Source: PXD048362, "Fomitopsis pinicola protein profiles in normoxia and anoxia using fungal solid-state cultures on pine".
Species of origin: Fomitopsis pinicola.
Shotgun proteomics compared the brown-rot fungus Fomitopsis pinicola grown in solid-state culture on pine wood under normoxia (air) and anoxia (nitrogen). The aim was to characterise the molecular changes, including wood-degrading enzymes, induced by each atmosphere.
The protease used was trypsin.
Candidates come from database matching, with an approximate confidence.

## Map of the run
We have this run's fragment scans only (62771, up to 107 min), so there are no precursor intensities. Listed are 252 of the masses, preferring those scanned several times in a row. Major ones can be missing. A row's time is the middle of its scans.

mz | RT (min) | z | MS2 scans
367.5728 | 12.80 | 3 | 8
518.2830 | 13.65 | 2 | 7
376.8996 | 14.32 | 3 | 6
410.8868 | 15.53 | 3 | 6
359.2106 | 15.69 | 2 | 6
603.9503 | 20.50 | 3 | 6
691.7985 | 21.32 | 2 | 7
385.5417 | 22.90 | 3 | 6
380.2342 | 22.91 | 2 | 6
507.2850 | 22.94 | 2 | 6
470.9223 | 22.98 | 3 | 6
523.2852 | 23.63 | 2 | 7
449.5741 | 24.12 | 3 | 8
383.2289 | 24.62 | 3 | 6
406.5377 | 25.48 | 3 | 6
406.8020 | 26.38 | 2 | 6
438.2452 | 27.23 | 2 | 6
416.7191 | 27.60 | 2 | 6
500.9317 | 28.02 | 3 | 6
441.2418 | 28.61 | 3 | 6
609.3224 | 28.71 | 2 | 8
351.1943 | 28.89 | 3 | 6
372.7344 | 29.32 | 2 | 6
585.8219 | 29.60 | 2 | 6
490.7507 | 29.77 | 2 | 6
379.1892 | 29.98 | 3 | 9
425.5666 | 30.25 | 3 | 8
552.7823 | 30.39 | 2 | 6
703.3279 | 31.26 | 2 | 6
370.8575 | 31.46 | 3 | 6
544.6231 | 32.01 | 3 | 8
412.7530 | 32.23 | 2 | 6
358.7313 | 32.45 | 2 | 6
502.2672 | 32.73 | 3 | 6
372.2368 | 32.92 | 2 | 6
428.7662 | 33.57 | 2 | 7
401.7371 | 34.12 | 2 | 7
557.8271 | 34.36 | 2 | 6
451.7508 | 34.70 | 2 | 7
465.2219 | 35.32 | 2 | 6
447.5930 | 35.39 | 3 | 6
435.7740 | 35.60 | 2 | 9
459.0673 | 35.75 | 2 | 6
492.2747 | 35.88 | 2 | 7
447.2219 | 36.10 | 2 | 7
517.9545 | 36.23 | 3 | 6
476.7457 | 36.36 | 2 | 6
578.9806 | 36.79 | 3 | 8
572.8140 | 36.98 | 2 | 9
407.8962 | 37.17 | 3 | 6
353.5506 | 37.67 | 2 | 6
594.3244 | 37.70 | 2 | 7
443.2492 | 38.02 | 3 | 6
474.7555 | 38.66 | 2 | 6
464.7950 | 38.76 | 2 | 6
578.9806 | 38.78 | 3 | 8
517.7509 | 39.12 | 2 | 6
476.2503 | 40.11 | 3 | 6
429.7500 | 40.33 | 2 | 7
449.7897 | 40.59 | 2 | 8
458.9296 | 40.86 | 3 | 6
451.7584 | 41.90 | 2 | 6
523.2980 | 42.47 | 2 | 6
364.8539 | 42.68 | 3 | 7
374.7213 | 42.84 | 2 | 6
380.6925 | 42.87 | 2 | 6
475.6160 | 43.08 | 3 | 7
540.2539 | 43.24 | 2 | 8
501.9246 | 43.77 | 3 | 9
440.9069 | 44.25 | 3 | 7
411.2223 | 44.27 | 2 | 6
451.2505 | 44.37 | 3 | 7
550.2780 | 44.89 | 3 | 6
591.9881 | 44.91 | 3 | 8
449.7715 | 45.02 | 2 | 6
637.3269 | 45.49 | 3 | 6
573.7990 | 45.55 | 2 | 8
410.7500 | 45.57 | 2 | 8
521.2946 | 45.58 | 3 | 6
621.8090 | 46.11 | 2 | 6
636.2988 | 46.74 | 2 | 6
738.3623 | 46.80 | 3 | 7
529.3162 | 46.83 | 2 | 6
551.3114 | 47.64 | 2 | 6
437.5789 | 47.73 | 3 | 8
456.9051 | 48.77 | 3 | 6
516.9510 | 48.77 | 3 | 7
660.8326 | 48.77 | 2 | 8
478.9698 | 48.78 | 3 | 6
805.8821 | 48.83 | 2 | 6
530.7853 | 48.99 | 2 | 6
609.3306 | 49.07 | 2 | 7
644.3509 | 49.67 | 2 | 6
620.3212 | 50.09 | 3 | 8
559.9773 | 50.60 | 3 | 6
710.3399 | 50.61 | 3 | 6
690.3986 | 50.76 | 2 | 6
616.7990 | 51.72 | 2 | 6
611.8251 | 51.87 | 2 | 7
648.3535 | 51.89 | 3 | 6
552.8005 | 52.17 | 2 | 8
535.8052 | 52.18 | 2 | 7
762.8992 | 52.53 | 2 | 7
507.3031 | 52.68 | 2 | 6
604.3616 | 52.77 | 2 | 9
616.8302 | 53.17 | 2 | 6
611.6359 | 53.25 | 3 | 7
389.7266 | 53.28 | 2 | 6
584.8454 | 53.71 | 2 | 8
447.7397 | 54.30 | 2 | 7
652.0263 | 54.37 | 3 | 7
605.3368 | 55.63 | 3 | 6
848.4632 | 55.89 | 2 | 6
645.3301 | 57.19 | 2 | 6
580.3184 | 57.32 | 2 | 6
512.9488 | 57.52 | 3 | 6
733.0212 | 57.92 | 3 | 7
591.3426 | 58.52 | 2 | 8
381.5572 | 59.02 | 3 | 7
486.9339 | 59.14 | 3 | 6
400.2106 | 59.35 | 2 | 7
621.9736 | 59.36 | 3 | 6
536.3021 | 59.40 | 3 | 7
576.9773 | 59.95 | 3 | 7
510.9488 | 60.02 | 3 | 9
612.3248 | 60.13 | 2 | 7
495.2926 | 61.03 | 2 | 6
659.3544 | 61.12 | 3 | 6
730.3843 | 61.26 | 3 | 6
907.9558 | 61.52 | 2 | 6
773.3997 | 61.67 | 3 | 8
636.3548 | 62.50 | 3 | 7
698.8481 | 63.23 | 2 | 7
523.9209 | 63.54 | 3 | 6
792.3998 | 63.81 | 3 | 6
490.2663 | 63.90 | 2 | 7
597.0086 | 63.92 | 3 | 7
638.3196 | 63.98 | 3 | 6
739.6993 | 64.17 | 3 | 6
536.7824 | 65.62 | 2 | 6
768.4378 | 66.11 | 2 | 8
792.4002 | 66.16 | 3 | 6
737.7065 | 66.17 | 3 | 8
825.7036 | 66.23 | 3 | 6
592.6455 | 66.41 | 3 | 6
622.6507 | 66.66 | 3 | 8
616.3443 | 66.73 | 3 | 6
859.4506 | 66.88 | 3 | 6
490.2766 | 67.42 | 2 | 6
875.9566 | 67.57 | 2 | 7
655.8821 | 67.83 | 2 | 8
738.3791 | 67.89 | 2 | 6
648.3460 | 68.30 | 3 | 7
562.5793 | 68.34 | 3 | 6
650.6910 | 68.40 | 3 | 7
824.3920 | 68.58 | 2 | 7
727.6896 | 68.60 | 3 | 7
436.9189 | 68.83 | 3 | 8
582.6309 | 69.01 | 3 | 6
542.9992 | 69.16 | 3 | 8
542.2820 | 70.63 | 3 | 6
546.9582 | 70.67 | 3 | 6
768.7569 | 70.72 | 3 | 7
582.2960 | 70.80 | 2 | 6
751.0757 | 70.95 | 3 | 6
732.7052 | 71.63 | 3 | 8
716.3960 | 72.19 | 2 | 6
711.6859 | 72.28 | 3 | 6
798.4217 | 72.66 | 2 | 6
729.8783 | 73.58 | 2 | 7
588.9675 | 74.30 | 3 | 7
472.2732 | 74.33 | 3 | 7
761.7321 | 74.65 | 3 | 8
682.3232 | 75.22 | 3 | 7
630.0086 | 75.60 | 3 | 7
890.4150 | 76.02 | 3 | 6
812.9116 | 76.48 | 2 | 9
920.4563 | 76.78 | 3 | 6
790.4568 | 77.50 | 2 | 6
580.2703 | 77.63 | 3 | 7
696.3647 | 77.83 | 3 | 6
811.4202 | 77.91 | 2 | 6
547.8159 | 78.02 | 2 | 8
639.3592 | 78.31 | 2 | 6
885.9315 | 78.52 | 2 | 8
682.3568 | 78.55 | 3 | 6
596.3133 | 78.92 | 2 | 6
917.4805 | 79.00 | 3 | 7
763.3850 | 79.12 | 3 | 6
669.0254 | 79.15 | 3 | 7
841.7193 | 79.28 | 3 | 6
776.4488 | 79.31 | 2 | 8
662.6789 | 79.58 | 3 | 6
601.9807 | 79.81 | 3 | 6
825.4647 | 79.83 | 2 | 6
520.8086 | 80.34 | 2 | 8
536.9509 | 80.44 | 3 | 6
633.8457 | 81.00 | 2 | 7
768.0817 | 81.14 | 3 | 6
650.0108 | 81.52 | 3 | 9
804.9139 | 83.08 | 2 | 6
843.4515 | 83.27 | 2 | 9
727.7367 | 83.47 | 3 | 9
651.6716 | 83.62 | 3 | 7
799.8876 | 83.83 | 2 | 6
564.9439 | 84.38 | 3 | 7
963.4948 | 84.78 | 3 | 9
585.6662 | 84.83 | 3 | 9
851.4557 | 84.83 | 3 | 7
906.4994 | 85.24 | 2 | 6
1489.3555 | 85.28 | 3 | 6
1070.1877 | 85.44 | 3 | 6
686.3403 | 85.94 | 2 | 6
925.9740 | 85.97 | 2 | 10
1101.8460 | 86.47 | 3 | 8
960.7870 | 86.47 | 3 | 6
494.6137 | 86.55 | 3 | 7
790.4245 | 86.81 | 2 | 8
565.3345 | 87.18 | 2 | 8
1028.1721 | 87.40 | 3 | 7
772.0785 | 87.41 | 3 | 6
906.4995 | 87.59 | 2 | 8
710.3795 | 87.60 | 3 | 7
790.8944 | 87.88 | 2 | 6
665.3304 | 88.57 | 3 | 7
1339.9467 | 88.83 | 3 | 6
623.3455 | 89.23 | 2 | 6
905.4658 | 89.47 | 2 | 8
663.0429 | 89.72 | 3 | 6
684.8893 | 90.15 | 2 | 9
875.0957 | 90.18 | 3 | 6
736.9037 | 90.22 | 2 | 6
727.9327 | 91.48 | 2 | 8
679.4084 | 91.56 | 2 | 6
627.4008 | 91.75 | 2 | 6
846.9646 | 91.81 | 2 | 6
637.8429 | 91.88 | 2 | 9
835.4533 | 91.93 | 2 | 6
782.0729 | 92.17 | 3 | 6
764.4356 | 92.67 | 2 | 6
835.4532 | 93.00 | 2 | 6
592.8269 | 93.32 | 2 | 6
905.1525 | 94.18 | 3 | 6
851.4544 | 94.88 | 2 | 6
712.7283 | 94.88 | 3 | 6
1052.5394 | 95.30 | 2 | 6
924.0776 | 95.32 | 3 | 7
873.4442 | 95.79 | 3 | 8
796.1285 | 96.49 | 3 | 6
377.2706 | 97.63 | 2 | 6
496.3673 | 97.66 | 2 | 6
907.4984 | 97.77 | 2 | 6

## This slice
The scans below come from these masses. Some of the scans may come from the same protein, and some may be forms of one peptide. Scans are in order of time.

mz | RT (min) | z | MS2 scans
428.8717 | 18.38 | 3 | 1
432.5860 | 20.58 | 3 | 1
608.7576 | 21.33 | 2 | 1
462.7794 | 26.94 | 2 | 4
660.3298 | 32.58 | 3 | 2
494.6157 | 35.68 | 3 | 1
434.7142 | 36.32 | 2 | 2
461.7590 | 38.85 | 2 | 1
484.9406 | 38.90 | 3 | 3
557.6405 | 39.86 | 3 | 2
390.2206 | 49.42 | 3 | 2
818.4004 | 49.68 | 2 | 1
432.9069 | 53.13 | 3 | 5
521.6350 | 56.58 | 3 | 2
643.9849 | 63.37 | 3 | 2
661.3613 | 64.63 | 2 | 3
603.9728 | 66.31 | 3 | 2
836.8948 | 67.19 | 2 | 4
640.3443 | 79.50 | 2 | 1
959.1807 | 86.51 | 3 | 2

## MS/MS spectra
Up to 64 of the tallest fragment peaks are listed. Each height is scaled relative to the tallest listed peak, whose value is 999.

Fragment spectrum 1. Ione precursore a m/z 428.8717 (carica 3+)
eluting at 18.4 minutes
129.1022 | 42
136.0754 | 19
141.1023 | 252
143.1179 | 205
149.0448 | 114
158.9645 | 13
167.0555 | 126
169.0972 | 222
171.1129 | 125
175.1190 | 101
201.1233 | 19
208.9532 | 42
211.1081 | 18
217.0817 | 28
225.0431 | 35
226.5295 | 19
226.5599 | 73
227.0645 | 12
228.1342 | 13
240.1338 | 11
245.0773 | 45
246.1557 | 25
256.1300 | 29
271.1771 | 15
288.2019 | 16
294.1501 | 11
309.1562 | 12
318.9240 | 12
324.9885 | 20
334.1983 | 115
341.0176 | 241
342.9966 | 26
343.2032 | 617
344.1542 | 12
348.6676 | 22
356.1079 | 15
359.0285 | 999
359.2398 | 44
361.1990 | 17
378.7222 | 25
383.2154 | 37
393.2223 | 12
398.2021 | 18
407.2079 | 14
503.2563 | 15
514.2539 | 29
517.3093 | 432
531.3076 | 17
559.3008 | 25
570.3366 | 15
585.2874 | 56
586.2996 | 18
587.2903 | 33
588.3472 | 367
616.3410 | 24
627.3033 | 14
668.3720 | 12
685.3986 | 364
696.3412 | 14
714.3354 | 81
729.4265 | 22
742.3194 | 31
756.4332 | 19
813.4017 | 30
Annotation: 175.1190: y(1), 246.1557: y(2), 383.2154: y(3), 514.2539: y(4), 585.2874: y(5), 714.3354: y(6), 813.4017: y(7), 407.2079: y(7)++, 228.1342: b(2), 348.6676: y(6)-H2O++, 398.2021: y(7)-H2O++, 211.1081: b(2)-NH3
Peptide: VQDEVEAMHAR
Confidence in the match: 90%
From: Glucosamine-6-phosphate isomerase (FOMPIDRAFT_1031964, S8E2D5, Fomitopsis schrenkii)
Likely co-fragmented peptide: VAPASAAIR (2+), giving 171.1129: b(2), 288.2019: y(2), 359.2398: y(3), 517.3093: y(5), 588.3472: y(6), 685.3986: y(7), 756.4332: y(8)

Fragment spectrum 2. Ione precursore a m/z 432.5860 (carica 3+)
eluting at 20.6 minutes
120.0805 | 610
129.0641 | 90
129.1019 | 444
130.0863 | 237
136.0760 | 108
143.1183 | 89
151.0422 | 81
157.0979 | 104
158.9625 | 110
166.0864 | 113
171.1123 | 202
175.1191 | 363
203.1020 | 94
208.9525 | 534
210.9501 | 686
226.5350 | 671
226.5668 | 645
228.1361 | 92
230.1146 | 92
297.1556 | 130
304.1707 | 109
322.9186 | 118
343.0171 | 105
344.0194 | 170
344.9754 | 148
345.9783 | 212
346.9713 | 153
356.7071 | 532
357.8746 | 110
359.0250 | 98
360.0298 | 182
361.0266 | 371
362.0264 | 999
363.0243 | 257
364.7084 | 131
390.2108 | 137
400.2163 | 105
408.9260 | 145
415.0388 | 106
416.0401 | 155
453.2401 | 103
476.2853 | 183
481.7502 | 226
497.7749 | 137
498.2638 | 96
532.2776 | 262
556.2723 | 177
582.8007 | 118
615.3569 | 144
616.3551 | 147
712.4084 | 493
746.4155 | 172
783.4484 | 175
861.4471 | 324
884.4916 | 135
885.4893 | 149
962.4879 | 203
Annotation: 175.1191: y(1), 390.2108: y(3), 615.3569: y(5), 712.4084: y(6), 356.7071: y(6)++, 783.4484: y(7), 884.4916: y(8), 171.1123: b(2), 497.7749: y(9)-H2O++, 498.2638: y(9)-NH3++, 143.1183: a(2), 885.4893: y(8) isotope
Peptide: LGLQTAPPKTNR
Confidence in the match: 99%
From: 40S ribosomal protein S24 (FOMPIDRAFT_1114147, S8EGT4, Fomitopsis schrenkii)

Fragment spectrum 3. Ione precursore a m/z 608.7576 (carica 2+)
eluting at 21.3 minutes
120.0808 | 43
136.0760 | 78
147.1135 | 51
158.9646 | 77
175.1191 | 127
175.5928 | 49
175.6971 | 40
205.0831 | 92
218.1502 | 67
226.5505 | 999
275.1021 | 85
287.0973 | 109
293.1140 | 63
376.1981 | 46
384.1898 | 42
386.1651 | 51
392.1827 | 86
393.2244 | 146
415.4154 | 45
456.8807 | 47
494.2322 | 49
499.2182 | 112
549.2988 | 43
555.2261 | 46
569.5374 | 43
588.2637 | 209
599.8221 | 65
Annotation: 205.0831: y(2), 588.2637: y(6), 287.0973: b(3), 386.1651: b(4)
Peptide: DGNVDQPGTQDA
Confidence in the match: 85%
Also possible: something else (15%)
From: Glucosamine-6-phosphate isomerase (FOMPIDRAFT_1031964, S8E2D5, Fomitopsis schrenkii)

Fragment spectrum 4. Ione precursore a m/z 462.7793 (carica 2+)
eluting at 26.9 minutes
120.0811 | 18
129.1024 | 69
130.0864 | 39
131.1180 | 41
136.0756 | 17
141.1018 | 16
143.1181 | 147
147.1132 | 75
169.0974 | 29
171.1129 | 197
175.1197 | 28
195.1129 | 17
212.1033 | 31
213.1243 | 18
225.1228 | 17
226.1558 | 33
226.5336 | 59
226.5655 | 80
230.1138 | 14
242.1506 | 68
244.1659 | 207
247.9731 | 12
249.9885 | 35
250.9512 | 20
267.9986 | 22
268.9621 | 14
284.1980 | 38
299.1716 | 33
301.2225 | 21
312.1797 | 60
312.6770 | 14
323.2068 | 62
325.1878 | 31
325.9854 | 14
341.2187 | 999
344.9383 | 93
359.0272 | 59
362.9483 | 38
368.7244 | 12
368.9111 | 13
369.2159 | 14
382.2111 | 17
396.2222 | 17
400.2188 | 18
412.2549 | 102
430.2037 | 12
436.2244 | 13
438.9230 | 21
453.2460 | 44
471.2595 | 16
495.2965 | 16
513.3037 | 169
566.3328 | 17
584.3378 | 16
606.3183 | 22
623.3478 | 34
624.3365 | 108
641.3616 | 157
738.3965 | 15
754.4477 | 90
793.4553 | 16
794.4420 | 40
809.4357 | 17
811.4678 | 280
Relative to scan 2, the neutral mass is about 371.19 Da lighter. Recurring here: that scan's b(2). Shifted by that mass: scan 2's y(5) to 244.1659 (y(2) here), y(6) to 341.2187 (y(3) here).
Annotation: 147.1132: y(1), 244.1659: y(2), 341.2187: y(3), 641.3616: y(6), 754.4477: y(7), 811.4678: y(8), 171.1129: b(2), 284.1980: b(3), 412.2549: b(4), 513.3037: b(5), 584.3378: b(6), 129.1024: y(1)-H2O, 130.0864: y(1)-NH3, 226.1558: y(2)-H2O, 323.2068: y(3)-H2O, 623.3478: y(6)-H2O, 624.3365: y(6)-NH3, 312.1797: y(6)-H2O++, 368.7244: y(7)-H2O++, 369.2159: y(7)-NH3++, 793.4553: y(8)-H2O, 794.4420: y(8)-NH3, 495.2965: b(5)-H2O, 566.3328: b(6)-H2O, 143.1181: a(2), 141.1018: int(AP-CO), 169.0974: int(AP), 195.1129: int(PP), 212.1033: int(QT-H2O), 230.1138: int(QT), 242.1506: int(LQ), 299.1716: int(GLQ), 400.2188: int(GLQT)
Peptide: LGLQTAPPK
Confidence in the match: 99%
From: 40S ribosomal protein S24 (FOMPIDRAFT_1114147, S8EGT4, Fomitopsis schrenkii)

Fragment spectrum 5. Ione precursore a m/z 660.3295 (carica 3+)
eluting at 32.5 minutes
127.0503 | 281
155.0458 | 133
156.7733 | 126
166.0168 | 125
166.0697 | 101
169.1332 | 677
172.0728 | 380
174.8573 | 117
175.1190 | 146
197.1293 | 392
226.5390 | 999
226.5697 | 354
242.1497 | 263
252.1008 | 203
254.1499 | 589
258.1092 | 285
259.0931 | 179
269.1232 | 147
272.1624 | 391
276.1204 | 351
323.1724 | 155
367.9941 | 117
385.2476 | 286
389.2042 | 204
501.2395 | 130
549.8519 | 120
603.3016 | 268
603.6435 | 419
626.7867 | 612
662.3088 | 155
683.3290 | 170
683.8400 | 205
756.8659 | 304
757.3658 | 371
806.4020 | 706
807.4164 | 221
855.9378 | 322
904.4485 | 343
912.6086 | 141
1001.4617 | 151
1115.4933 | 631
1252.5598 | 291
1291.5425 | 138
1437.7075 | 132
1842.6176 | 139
Annotation: 175.1190: y(1), 662.3088: y(5), 1001.4617: y(10), 501.2395: y(10)++, 1115.4933: y(12), 1252.5598: y(13), 626.7867: y(13)++, 683.3290: y(14)++, 756.8659: y(15)++, 806.4020: y(16)++, 855.9378: y(17)++, 904.4485: y(18)++, 172.0728: b(2), 269.1232: b(3), 155.0458: b(2)-NH3, 252.1008: b(3)-NH3, 757.3658: y(15)++ isotope
Peptide: GNPVVFLHGGPGGGADEKDR
Confidence in the match: 99%
From: Proline iminopeptidase (FOMPIDRAFT_1021343, S8EK55, Fomitopsis schrenkii)

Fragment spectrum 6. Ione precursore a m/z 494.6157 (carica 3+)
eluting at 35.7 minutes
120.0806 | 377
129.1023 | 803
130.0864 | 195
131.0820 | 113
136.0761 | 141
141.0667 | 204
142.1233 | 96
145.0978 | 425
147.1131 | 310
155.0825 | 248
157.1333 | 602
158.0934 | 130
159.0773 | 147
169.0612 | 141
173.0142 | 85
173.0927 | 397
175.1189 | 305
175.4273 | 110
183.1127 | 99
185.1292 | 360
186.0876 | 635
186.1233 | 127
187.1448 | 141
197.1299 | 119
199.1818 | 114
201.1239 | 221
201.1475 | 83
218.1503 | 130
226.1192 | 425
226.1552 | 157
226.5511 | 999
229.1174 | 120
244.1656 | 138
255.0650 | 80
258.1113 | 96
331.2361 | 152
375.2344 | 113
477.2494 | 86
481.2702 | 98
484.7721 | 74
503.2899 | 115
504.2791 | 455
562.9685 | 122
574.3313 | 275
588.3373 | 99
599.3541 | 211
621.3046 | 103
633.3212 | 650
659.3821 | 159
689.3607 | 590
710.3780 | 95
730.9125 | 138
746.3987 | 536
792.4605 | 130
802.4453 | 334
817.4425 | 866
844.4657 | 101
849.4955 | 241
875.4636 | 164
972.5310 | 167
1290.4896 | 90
Annotation: 147.1131: y(1), 218.1503: y(2), 331.2361: y(3), 588.3373: y(5), 659.3821: y(6), 972.5310: y(9), 599.3541: y(11)++, 186.0876: b(2), 710.3780: b(7), 129.1023: y(1)-H2O, 130.0864: y(1)-NH3, 201.1239: y(2)-NH3, 169.0612: b(2)-NH3, 158.0934: a(2)
Peptide: ANVPKAELAEQLAK
Confidence in the match: 99%
From: 40S ribosomal protein S24 (FOMPIDRAFT_1114147, S8EGT4, Fomitopsis schrenkii)
Likely co-fragmented peptide: ALIDAQVTR (2+), giving 175.1189: y(1), 185.1292: b(2), 375.2344: y(3), 574.3313: y(5), 689.3607: y(6), 802.4453: y(7)

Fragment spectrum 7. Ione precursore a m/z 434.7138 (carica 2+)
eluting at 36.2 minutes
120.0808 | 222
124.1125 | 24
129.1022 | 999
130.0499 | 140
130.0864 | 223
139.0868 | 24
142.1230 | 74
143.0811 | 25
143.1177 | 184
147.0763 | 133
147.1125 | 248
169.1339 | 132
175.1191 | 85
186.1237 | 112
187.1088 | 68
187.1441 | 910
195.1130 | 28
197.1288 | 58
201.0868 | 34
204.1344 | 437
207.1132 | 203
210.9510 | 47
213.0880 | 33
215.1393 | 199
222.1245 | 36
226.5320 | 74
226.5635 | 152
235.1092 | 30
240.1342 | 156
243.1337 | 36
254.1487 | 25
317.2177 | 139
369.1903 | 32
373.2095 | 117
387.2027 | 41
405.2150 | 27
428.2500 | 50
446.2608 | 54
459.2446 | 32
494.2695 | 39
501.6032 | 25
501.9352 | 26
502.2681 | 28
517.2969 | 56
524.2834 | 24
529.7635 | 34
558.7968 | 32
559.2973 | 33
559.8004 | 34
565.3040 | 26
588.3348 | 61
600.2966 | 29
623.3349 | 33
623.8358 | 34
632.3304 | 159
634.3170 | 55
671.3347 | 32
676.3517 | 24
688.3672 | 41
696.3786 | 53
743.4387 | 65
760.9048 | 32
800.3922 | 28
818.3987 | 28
Annotation: none
Peptide: not identified

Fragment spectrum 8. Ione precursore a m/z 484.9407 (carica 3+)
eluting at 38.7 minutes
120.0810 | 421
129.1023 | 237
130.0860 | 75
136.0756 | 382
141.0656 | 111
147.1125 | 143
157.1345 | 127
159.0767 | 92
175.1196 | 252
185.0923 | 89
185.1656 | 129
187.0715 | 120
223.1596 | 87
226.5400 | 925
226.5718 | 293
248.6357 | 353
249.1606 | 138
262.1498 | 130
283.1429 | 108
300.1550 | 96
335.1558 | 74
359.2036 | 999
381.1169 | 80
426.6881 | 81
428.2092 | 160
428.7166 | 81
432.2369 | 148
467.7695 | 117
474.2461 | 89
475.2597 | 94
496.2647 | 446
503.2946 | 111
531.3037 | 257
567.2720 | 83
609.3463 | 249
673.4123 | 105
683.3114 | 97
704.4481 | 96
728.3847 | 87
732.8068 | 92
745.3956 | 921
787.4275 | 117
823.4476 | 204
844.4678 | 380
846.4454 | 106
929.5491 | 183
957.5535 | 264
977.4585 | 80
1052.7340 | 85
Annotation: 175.1196: y(1), 262.1498: y(2), 359.2036: y(3), 496.2647: y(4), 248.6357: y(4)++, 609.3463: y(5), 823.4476: y(7), 432.2369: b(3), 531.3037: b(4), 745.3956: b(6), 844.4678: b(7), 957.5535: b(8), 185.0923: int(PS), 120.0810: immonium F
Peptide: RQFVVDVLHPSR
Confidence in the match: 99%
From: 40S ribosomal protein S24 (FOMPIDRAFT_1114147, S8EGT4, Fomitopsis schrenkii)

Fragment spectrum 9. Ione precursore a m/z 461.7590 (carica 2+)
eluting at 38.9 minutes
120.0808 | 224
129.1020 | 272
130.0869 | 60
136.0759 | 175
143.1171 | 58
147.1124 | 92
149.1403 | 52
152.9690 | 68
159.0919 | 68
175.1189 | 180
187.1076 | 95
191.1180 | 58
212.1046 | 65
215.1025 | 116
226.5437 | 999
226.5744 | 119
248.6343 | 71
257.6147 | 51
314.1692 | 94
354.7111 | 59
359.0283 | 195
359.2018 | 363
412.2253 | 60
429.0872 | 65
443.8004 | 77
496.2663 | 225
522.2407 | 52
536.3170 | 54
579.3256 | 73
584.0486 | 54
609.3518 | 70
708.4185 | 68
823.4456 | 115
Compared with scan 8, the neutral mass is about 530.30 Da lighter. Recurring here: scan 8's y(1), y(3), y(4), y(4)++, y(5) and y(7). Moved by the same mass: scan 8's b(6) to 215.1025 (b(2) here), b(7) to 314.1692 (b(3) here).
Annotation: 175.1189: y(1), 359.2018: y(3), 496.2663: y(4), 248.6343: y(4)++, 609.3518: y(5), 708.4185: y(6), 354.7111: y(6)++, 823.4456: y(7), 412.2253: y(7)++, 215.1025: b(2), 314.1692: b(3), 187.1076: a(2)
Peptide: VDVLHPSR
Confidence in the match: 99%
From: 40S ribosomal protein S24 (FOMPIDRAFT_1114147, S8EGT4, Fomitopsis schrenkii)

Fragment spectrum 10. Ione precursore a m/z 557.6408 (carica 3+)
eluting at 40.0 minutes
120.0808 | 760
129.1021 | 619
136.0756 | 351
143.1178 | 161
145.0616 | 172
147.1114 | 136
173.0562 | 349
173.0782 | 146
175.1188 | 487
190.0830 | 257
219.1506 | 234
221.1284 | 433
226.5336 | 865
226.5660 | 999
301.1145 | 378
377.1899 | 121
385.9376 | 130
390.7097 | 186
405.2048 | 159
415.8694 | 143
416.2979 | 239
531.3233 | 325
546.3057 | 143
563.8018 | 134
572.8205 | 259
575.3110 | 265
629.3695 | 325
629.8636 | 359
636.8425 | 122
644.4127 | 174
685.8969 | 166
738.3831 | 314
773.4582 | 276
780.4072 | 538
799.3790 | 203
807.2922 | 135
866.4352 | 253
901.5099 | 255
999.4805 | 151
Annotation: 175.1188: y(1), 416.2979: y(3), 531.3233: y(4), 644.4127: y(5), 773.4582: y(6), 901.5099: y(7), 572.8205: y(9)++, 629.3695: y(10)++, 685.8969: y(11)++, 173.0562: b(2), 301.1145: b(3), 377.1899: b(7)-NH3++, 145.0616: a(2)
Peptide: DGQLLDKQEIDKIR
Confidence in the match: 99%
From: Proline iminopeptidase (FOMPIDRAFT_1021343, S8EK55, Fomitopsis schrenkii)

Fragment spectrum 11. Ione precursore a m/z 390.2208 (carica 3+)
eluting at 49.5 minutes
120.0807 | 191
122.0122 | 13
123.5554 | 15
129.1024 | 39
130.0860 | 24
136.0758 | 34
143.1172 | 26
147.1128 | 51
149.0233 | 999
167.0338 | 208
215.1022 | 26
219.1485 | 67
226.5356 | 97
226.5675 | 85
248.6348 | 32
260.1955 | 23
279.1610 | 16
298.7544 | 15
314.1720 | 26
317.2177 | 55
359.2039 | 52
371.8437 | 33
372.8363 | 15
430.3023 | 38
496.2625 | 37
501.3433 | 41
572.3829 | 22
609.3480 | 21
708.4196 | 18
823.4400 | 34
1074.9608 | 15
Relative to scan 9, the neutral mass is about 246.14 Da heavier. The peaks in common include scan 9's y(3), y(4), y(4)++, y(5), y(6) and y(7).
Annotation: 359.2039: y(3), 496.2625: y(4), 248.6348: y(4)++, 609.3480: y(5), 708.4196: y(6), 823.4400: y(7), 219.1485: a(2), 120.0807: immonium F
Peptide: FVVDVLHPSR
Confidence in the match: 95%
From: 40S ribosomal protein S24 (FOMPIDRAFT_1114147, S8EGT4, Fomitopsis schrenkii)

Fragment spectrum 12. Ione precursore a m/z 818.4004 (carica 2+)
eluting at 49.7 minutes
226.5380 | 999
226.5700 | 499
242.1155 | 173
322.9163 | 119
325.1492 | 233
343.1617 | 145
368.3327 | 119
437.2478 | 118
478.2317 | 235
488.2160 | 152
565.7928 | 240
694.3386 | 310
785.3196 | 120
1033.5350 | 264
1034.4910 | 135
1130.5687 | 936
Annotation: 694.3386: y(6), 1033.5350: y(9), 1130.5687: y(10), 565.7928: y(10)++, 242.1155: b(3), 343.1617: b(4), 325.1492: b(4)-H2O, 488.2160: b(5)-H2O
Peptide: SPGTYPPIEPYETGK
Confidence in the match: 90%
From: Proline iminopeptidase (FOMPIDRAFT_1021343, S8EK55, Fomitopsis schrenkii)

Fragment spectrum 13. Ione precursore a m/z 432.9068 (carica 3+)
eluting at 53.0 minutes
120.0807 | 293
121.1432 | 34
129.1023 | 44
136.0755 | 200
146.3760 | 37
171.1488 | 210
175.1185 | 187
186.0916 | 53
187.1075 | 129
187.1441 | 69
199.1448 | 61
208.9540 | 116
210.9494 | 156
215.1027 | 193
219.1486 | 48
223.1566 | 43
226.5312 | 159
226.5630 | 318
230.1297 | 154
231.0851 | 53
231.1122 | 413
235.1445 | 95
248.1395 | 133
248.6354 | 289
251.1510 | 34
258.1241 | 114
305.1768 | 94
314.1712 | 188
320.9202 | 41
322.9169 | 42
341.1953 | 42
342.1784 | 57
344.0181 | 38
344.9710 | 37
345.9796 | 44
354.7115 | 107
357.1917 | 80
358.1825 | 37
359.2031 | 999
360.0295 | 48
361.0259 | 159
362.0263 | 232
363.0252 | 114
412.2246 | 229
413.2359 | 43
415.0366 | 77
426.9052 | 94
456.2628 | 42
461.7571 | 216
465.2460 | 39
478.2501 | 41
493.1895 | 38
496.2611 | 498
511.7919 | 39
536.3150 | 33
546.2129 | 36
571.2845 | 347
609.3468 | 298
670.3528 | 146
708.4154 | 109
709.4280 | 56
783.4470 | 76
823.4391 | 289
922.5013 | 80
Relative to scan 11, this peptide measures about 128.06 Da heavier. Recurring here: that scan's y(3), y(4), y(4)++, y(5), y(6) and y(7).
Annotation: 175.1185: y(1), 359.2031: y(3), 496.2611: y(4), 248.6354: y(4)++, 609.3468: y(5), 305.1768: y(5)++, 708.4154: y(6), 354.7115: y(6)++, 823.4391: y(7), 412.2246: y(7)++, 922.5013: y(8), 461.7571: y(8)++, 341.1953: y(3)-H2O, 342.1784: y(3)-NH3, 478.2501: y(4)-H2O, 258.1241: b(2)-H2O, 357.1917: b(3)-H2O, 456.2628: b(4)-H2O, 571.2845: b(5)-H2O, 670.3528: b(6)-H2O, 783.4470: b(7)-H2O, 248.1395: a(2), 426.9052: parent-H2O+++, 171.1488: int(VV-CO), 187.1075: int(VD-CO), 199.1448: int(VV), 215.1027: int(VD), 223.1566: int(LH-CO), 251.1510: int(LH), 314.1712: int(VVD), 413.2359: int(VVDV), 465.2460: int(DVLH), 120.0807: immonium F
Peptide: QFVVDVLHPSR
Confidence in the match: 99%
From: 40S ribosomal protein S24 (FOMPIDRAFT_1114147, S8EGT4, Fomitopsis schrenkii)

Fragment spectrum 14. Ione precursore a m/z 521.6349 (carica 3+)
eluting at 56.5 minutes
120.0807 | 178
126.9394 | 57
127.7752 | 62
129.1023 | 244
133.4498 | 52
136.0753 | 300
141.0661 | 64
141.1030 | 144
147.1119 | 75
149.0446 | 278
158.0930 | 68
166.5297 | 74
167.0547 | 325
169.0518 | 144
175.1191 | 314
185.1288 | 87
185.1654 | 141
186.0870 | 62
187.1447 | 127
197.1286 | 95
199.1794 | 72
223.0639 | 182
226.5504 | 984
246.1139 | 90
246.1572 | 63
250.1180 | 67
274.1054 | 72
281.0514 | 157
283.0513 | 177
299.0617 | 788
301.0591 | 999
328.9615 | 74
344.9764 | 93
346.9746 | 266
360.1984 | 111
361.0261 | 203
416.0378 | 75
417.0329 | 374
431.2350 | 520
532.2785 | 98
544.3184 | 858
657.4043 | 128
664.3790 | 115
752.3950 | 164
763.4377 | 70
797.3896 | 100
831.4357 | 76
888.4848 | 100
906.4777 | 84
Annotation: 175.1191: y(1), 246.1572: y(2), 360.1984: y(3), 431.2350: y(4), 544.3184: y(5), 657.4043: y(6), 158.0930: y(1)-NH3, 888.4848: b(8)-H2O, 136.0753: immonium Y
Peptide: IKTLAYDTILANAR
Confidence in the match: 90%
From: Glucosamine-6-phosphate isomerase (FOMPIDRAFT_1031964, S8E2D5, Fomitopsis schrenkii)

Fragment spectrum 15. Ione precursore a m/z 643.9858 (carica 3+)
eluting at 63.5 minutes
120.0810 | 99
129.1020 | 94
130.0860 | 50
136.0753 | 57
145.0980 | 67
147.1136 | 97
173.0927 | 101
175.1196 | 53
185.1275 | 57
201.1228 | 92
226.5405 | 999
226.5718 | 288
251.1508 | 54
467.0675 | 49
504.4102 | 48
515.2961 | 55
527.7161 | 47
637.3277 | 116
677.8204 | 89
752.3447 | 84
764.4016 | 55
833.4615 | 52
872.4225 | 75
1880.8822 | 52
Annotation: none
Peptide: no confident match

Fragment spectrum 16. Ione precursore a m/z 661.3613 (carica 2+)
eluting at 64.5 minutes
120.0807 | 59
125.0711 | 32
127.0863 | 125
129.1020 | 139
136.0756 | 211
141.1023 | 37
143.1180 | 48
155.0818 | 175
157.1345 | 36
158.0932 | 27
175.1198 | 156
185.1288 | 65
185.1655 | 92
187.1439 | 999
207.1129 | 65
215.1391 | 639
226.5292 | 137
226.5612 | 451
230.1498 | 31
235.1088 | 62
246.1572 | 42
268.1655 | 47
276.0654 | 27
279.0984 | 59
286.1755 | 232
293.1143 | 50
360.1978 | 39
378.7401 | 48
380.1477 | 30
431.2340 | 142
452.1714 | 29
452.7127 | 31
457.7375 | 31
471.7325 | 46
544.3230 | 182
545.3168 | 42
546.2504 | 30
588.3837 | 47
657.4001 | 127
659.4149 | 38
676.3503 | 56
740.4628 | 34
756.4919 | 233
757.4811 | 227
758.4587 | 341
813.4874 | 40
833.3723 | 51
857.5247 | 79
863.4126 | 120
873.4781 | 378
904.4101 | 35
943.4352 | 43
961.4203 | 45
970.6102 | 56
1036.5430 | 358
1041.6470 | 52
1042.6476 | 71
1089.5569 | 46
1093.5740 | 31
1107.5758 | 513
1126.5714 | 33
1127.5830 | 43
Compared with scan 14, this peptide measures about 241.17 Da lighter. The peaks in common include that scan's y(1), y(2), y(3), y(4), y(5) and y(6).
Annotation: 175.1198: y(1), 246.1572: y(2), 360.1978: y(3), 431.2340: y(4), 544.3230: y(5), 657.4001: y(6), 758.4587: y(7), 873.4781: y(8), 1036.5430: y(9), 1107.5758: y(10), 215.1391: b(2), 286.1755: b(3), 158.0932: y(1)-NH3, 1089.5569: y(10)-H2O, 268.1655: b(3)-H2O, 546.2504: b(5)-H2O, 187.1439: a(2), 157.1345: int(LA-CO), 185.1288: int(LA), 207.1129: int(AY-CO), 235.1088: int(AY), 279.0984: int(YD), 380.1477: int(YDT), 136.0756: immonium Y
Peptide: TLAYDTILANAR
Confidence in the match: 99%
From: Glucosamine-6-phosphate isomerase (FOMPIDRAFT_1031964, S8E2D5, Fomitopsis schrenkii)
Likely co-fragmented peptide: GPLYEYDVAITPATAIKR (3+), giving 155.0818: b(2), 588.3837: y(5), 659.4149: y(6), 857.5247: y(8), 970.6102: y(9), 1041.6470: y(10)

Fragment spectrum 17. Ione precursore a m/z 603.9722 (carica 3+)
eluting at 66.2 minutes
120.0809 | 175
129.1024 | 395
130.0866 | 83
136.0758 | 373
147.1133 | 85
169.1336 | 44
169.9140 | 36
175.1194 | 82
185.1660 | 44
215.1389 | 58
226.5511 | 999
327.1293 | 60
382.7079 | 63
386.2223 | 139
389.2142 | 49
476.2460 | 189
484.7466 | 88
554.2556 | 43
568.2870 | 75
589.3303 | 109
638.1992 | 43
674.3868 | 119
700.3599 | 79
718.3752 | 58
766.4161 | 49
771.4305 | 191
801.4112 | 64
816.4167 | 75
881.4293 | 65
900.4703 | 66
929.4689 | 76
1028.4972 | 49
Annotation: 147.1133: y(1), 389.2142: y(4), 476.2460: y(5), 589.3303: y(6), 718.3752: y(7), 881.4293: y(8), 766.4161: b(7), 929.4689: b(8), 129.1024: y(1)-H2O, 130.0866: y(1)-NH3, 700.3599: y(7)-H2O, 136.0758: immonium Y
Peptide: VSDLHTLYYEISGNAK
Confidence in the match: 90%
From: Proline iminopeptidase (FOMPIDRAFT_1021343, S8EK55, Fomitopsis schrenkii)

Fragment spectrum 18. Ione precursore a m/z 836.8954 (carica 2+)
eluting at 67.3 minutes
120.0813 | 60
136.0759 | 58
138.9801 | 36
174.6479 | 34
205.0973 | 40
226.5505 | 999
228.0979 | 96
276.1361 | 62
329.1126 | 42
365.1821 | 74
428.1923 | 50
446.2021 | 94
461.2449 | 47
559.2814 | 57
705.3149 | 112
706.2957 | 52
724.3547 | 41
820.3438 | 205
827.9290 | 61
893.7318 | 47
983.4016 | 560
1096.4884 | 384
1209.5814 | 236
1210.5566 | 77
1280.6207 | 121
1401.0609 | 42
Annotation: 461.2449: y(4), 705.3149: y(6), 820.3438: y(7), 983.4016: y(8), 1096.4884: y(9), 1209.5814: y(10), 1280.6207: y(11), 228.0979: b(3)-H2O, 446.2021: b(5)-H2O, 559.2814: b(6)-H2O, 205.0973: int(GF), 276.1361: int(GFA), 120.0813: immonium F, 136.0759: immonium Y
Peptide: STGFALIYDDEASQR
Confidence in the match: 99%
From: 40S ribosomal protein S24 (FOMPIDRAFT_1114147, S8EGT4, Fomitopsis schrenkii)

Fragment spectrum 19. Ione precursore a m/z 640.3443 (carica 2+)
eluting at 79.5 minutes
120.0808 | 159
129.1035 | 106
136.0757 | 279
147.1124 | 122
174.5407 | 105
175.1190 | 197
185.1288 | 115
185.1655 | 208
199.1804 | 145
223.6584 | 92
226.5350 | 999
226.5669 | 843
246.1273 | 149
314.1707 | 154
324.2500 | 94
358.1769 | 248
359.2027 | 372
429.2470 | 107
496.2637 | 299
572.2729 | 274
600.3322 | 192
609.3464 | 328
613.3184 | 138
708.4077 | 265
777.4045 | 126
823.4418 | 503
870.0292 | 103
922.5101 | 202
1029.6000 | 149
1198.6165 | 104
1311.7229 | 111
Against scan 13, the neutral mass is about 17.02 Da lighter. Recurring here: scan 13's y(1), y(3), y(4), y(5), y(6), y(7) and y(8).
Annotation: 175.1190: y(1), 359.2027: y(3), 496.2637: y(4), 609.3464: y(5), 708.4077: y(6), 823.4418: y(7), 922.5101: y(8), 358.1769: b(3), 572.2729: b(5), 314.1707: int(VVD), 120.0808: immonium F
Peptide: [-17.0265]-QFVVDVLHPSR
Confidence in the match: 99%
From: 40S ribosomal protein S24 (FOMPIDRAFT_1114147, S8EGT4, Fomitopsis schrenkii)

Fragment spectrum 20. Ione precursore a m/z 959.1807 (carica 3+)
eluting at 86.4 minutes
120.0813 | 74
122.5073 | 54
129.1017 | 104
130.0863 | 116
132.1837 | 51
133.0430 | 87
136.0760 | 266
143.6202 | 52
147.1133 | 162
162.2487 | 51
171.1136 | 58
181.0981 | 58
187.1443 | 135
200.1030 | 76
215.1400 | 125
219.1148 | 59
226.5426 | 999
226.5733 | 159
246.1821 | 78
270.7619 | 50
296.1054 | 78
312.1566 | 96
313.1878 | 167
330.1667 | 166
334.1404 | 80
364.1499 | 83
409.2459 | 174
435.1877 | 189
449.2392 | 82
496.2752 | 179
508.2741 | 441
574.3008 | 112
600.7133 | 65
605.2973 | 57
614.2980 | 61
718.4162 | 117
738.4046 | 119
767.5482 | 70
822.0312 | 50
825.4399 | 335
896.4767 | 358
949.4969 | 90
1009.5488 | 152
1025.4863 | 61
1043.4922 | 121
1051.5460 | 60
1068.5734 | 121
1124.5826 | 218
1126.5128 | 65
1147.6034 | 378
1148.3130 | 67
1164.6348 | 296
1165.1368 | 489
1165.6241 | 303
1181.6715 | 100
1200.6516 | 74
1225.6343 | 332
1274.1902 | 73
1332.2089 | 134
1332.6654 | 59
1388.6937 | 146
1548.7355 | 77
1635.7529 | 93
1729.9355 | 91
Annotation: 147.1133: y(1), 508.2741: y(4), 718.4162: y(6), 949.4969: y(9), 1147.6034: y(11), 574.3008: y(11)++, 1164.6348: y(22)++, 215.1400: b(2), 330.1667: b(3), 129.1017: y(1)-H2O, 130.0863: y(1)-NH3, 312.1566: b(3)-H2O, 187.1443: a(2), 334.1404: int(DFA), 364.1499: int(TDF), 409.2459: int(PIPT), 435.1877: int(TDFA), 120.0813: immonium F, 136.0760: immonium Y, 1165.1368: y(22)++ isotope
Peptide: ITDFAPTAERPFVLGLPTGSSPIPTYK
Confidence in the match: 90%
From: Glucosamine-6-phosphate isomerase (FOMPIDRAFT_1031964, S8E2D5, Fomitopsis schrenkii)

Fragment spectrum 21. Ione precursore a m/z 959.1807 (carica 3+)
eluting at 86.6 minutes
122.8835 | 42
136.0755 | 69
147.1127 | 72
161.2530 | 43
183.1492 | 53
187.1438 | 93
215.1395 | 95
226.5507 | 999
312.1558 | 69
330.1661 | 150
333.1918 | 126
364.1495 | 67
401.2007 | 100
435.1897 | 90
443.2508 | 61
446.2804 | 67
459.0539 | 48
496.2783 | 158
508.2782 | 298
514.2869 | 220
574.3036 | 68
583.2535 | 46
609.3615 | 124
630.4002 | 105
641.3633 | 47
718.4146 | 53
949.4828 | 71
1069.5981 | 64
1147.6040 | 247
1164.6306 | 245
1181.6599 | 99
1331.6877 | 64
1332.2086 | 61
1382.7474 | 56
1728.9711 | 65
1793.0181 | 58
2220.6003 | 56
The same precursor as scan 20 and at about the same time. The peaks in common include that scan's b(2), b(3), y(1), y(4), y(6), y(11), y(11)++ and y(22)++.
Annotation: 147.1127: y(1), 508.2782: y(4), 718.4146: y(6), 1147.6040: y(11), 574.3036: y(11)++, 1164.6306: y(22)++, 215.1395: b(2), 330.1661: b(3), 312.1558: b(3)-H2O, 187.1438: a(2), 364.1495: int(TDF), 435.1897: int(TDFA), 136.0755: immonium Y
Peptide: ITDFAPTAERPFVLGLPTGSSPIPTYK
Confidence in the match: 90%
From: Glucosamine-6-phosphate isomerase (FOMPIDRAFT_1031964, S8E2D5, Fomitopsis schrenkii)

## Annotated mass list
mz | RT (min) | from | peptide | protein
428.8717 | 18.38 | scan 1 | VQDEVEAMHAR | Glucosamine-6-phosphate isomerase (S8E2D5)
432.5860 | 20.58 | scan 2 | LGLQTAPPKTNR | 40S ribosomal protein S24 (S8EGT4)
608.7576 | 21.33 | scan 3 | DGNVDQPGTQDA | Glucosamine-6-phosphate isomerase (S8E2D5)
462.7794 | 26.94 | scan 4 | LGLQTAPPK | 40S ribosomal protein S24 (S8EGT4)
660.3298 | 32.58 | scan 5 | GNPVVFLHGGPGGGADEKDR | Proline iminopeptidase (S8EK55)
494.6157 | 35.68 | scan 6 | ANVPKAELAEQLAK | 40S ribosomal protein S24 (S8EGT4)
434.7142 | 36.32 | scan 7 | not assigned | -
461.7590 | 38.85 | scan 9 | VDVLHPSR | 40S ribosomal protein S24 (S8EGT4)
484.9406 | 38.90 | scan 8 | RQFVVDVLHPSR | 40S ribosomal protein S24 (S8EGT4)
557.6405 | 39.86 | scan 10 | DGQLLDKQEIDKIR | Proline iminopeptidase (S8EK55)
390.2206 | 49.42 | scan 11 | FVVDVLHPSR | 40S ribosomal protein S24 (S8EGT4)
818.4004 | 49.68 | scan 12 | SPGTYPPIEPYETGK | Proline iminopeptidase (S8EK55)
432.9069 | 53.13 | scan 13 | QFVVDVLHPSR | 40S ribosomal protein S24 (S8EGT4)
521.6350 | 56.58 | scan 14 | IKTLAYDTILANAR | Glucosamine-6-phosphate isomerase (S8E2D5)
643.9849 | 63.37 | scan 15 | not assigned | -
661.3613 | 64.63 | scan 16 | TLAYDTILANAR | Glucosamine-6-phosphate isomerase (S8E2D5)
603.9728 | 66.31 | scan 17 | VSDLHTLYYEISGNAK | Proline iminopeptidase (S8EK55)
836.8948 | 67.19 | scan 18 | STGFALIYDDEASQR | 40S ribosomal protein S24 (S8EGT4)
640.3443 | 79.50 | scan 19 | [-17.0265]-QFVVDVLHPSR | 40S ribosomal protein S24 (S8EGT4)
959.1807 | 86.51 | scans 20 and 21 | ITDFAPTAERPFVLGLPTGSSPIPTYK | Glucosamine-6-phosphate isomerase (S8E2D5)

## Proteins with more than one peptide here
- Scans 1, 3, 14, 16, 20 and 21: 5 peptides of Glucosamine-6-phosphate isomerase (FOMPIDRAFT_1031964, S8E2D5, Fomitopsis schrenkii). These scans cover residues 24-50, 159-172, 261-271 and 275-286 of its 286 residues.
- Scans 2, 4, 6, 8, 9, 11, 13, 18 and 19: 8 peptides of 40S ribosomal protein S24 (FOMPIDRAFT_1114147, S8EGT4, Fomitopsis schrenkii). These scans cover residues 25-50, 73-87 and 98-109 of its 138 residues.
- Scans 5, 10, 12 and 17: 4 peptides of Proline iminopeptidase (FOMPIDRAFT_1021343, S8EK55, Fomitopsis schrenkii). These scans cover residues 11-25, 28-63 and 252-265 of its 327 residues.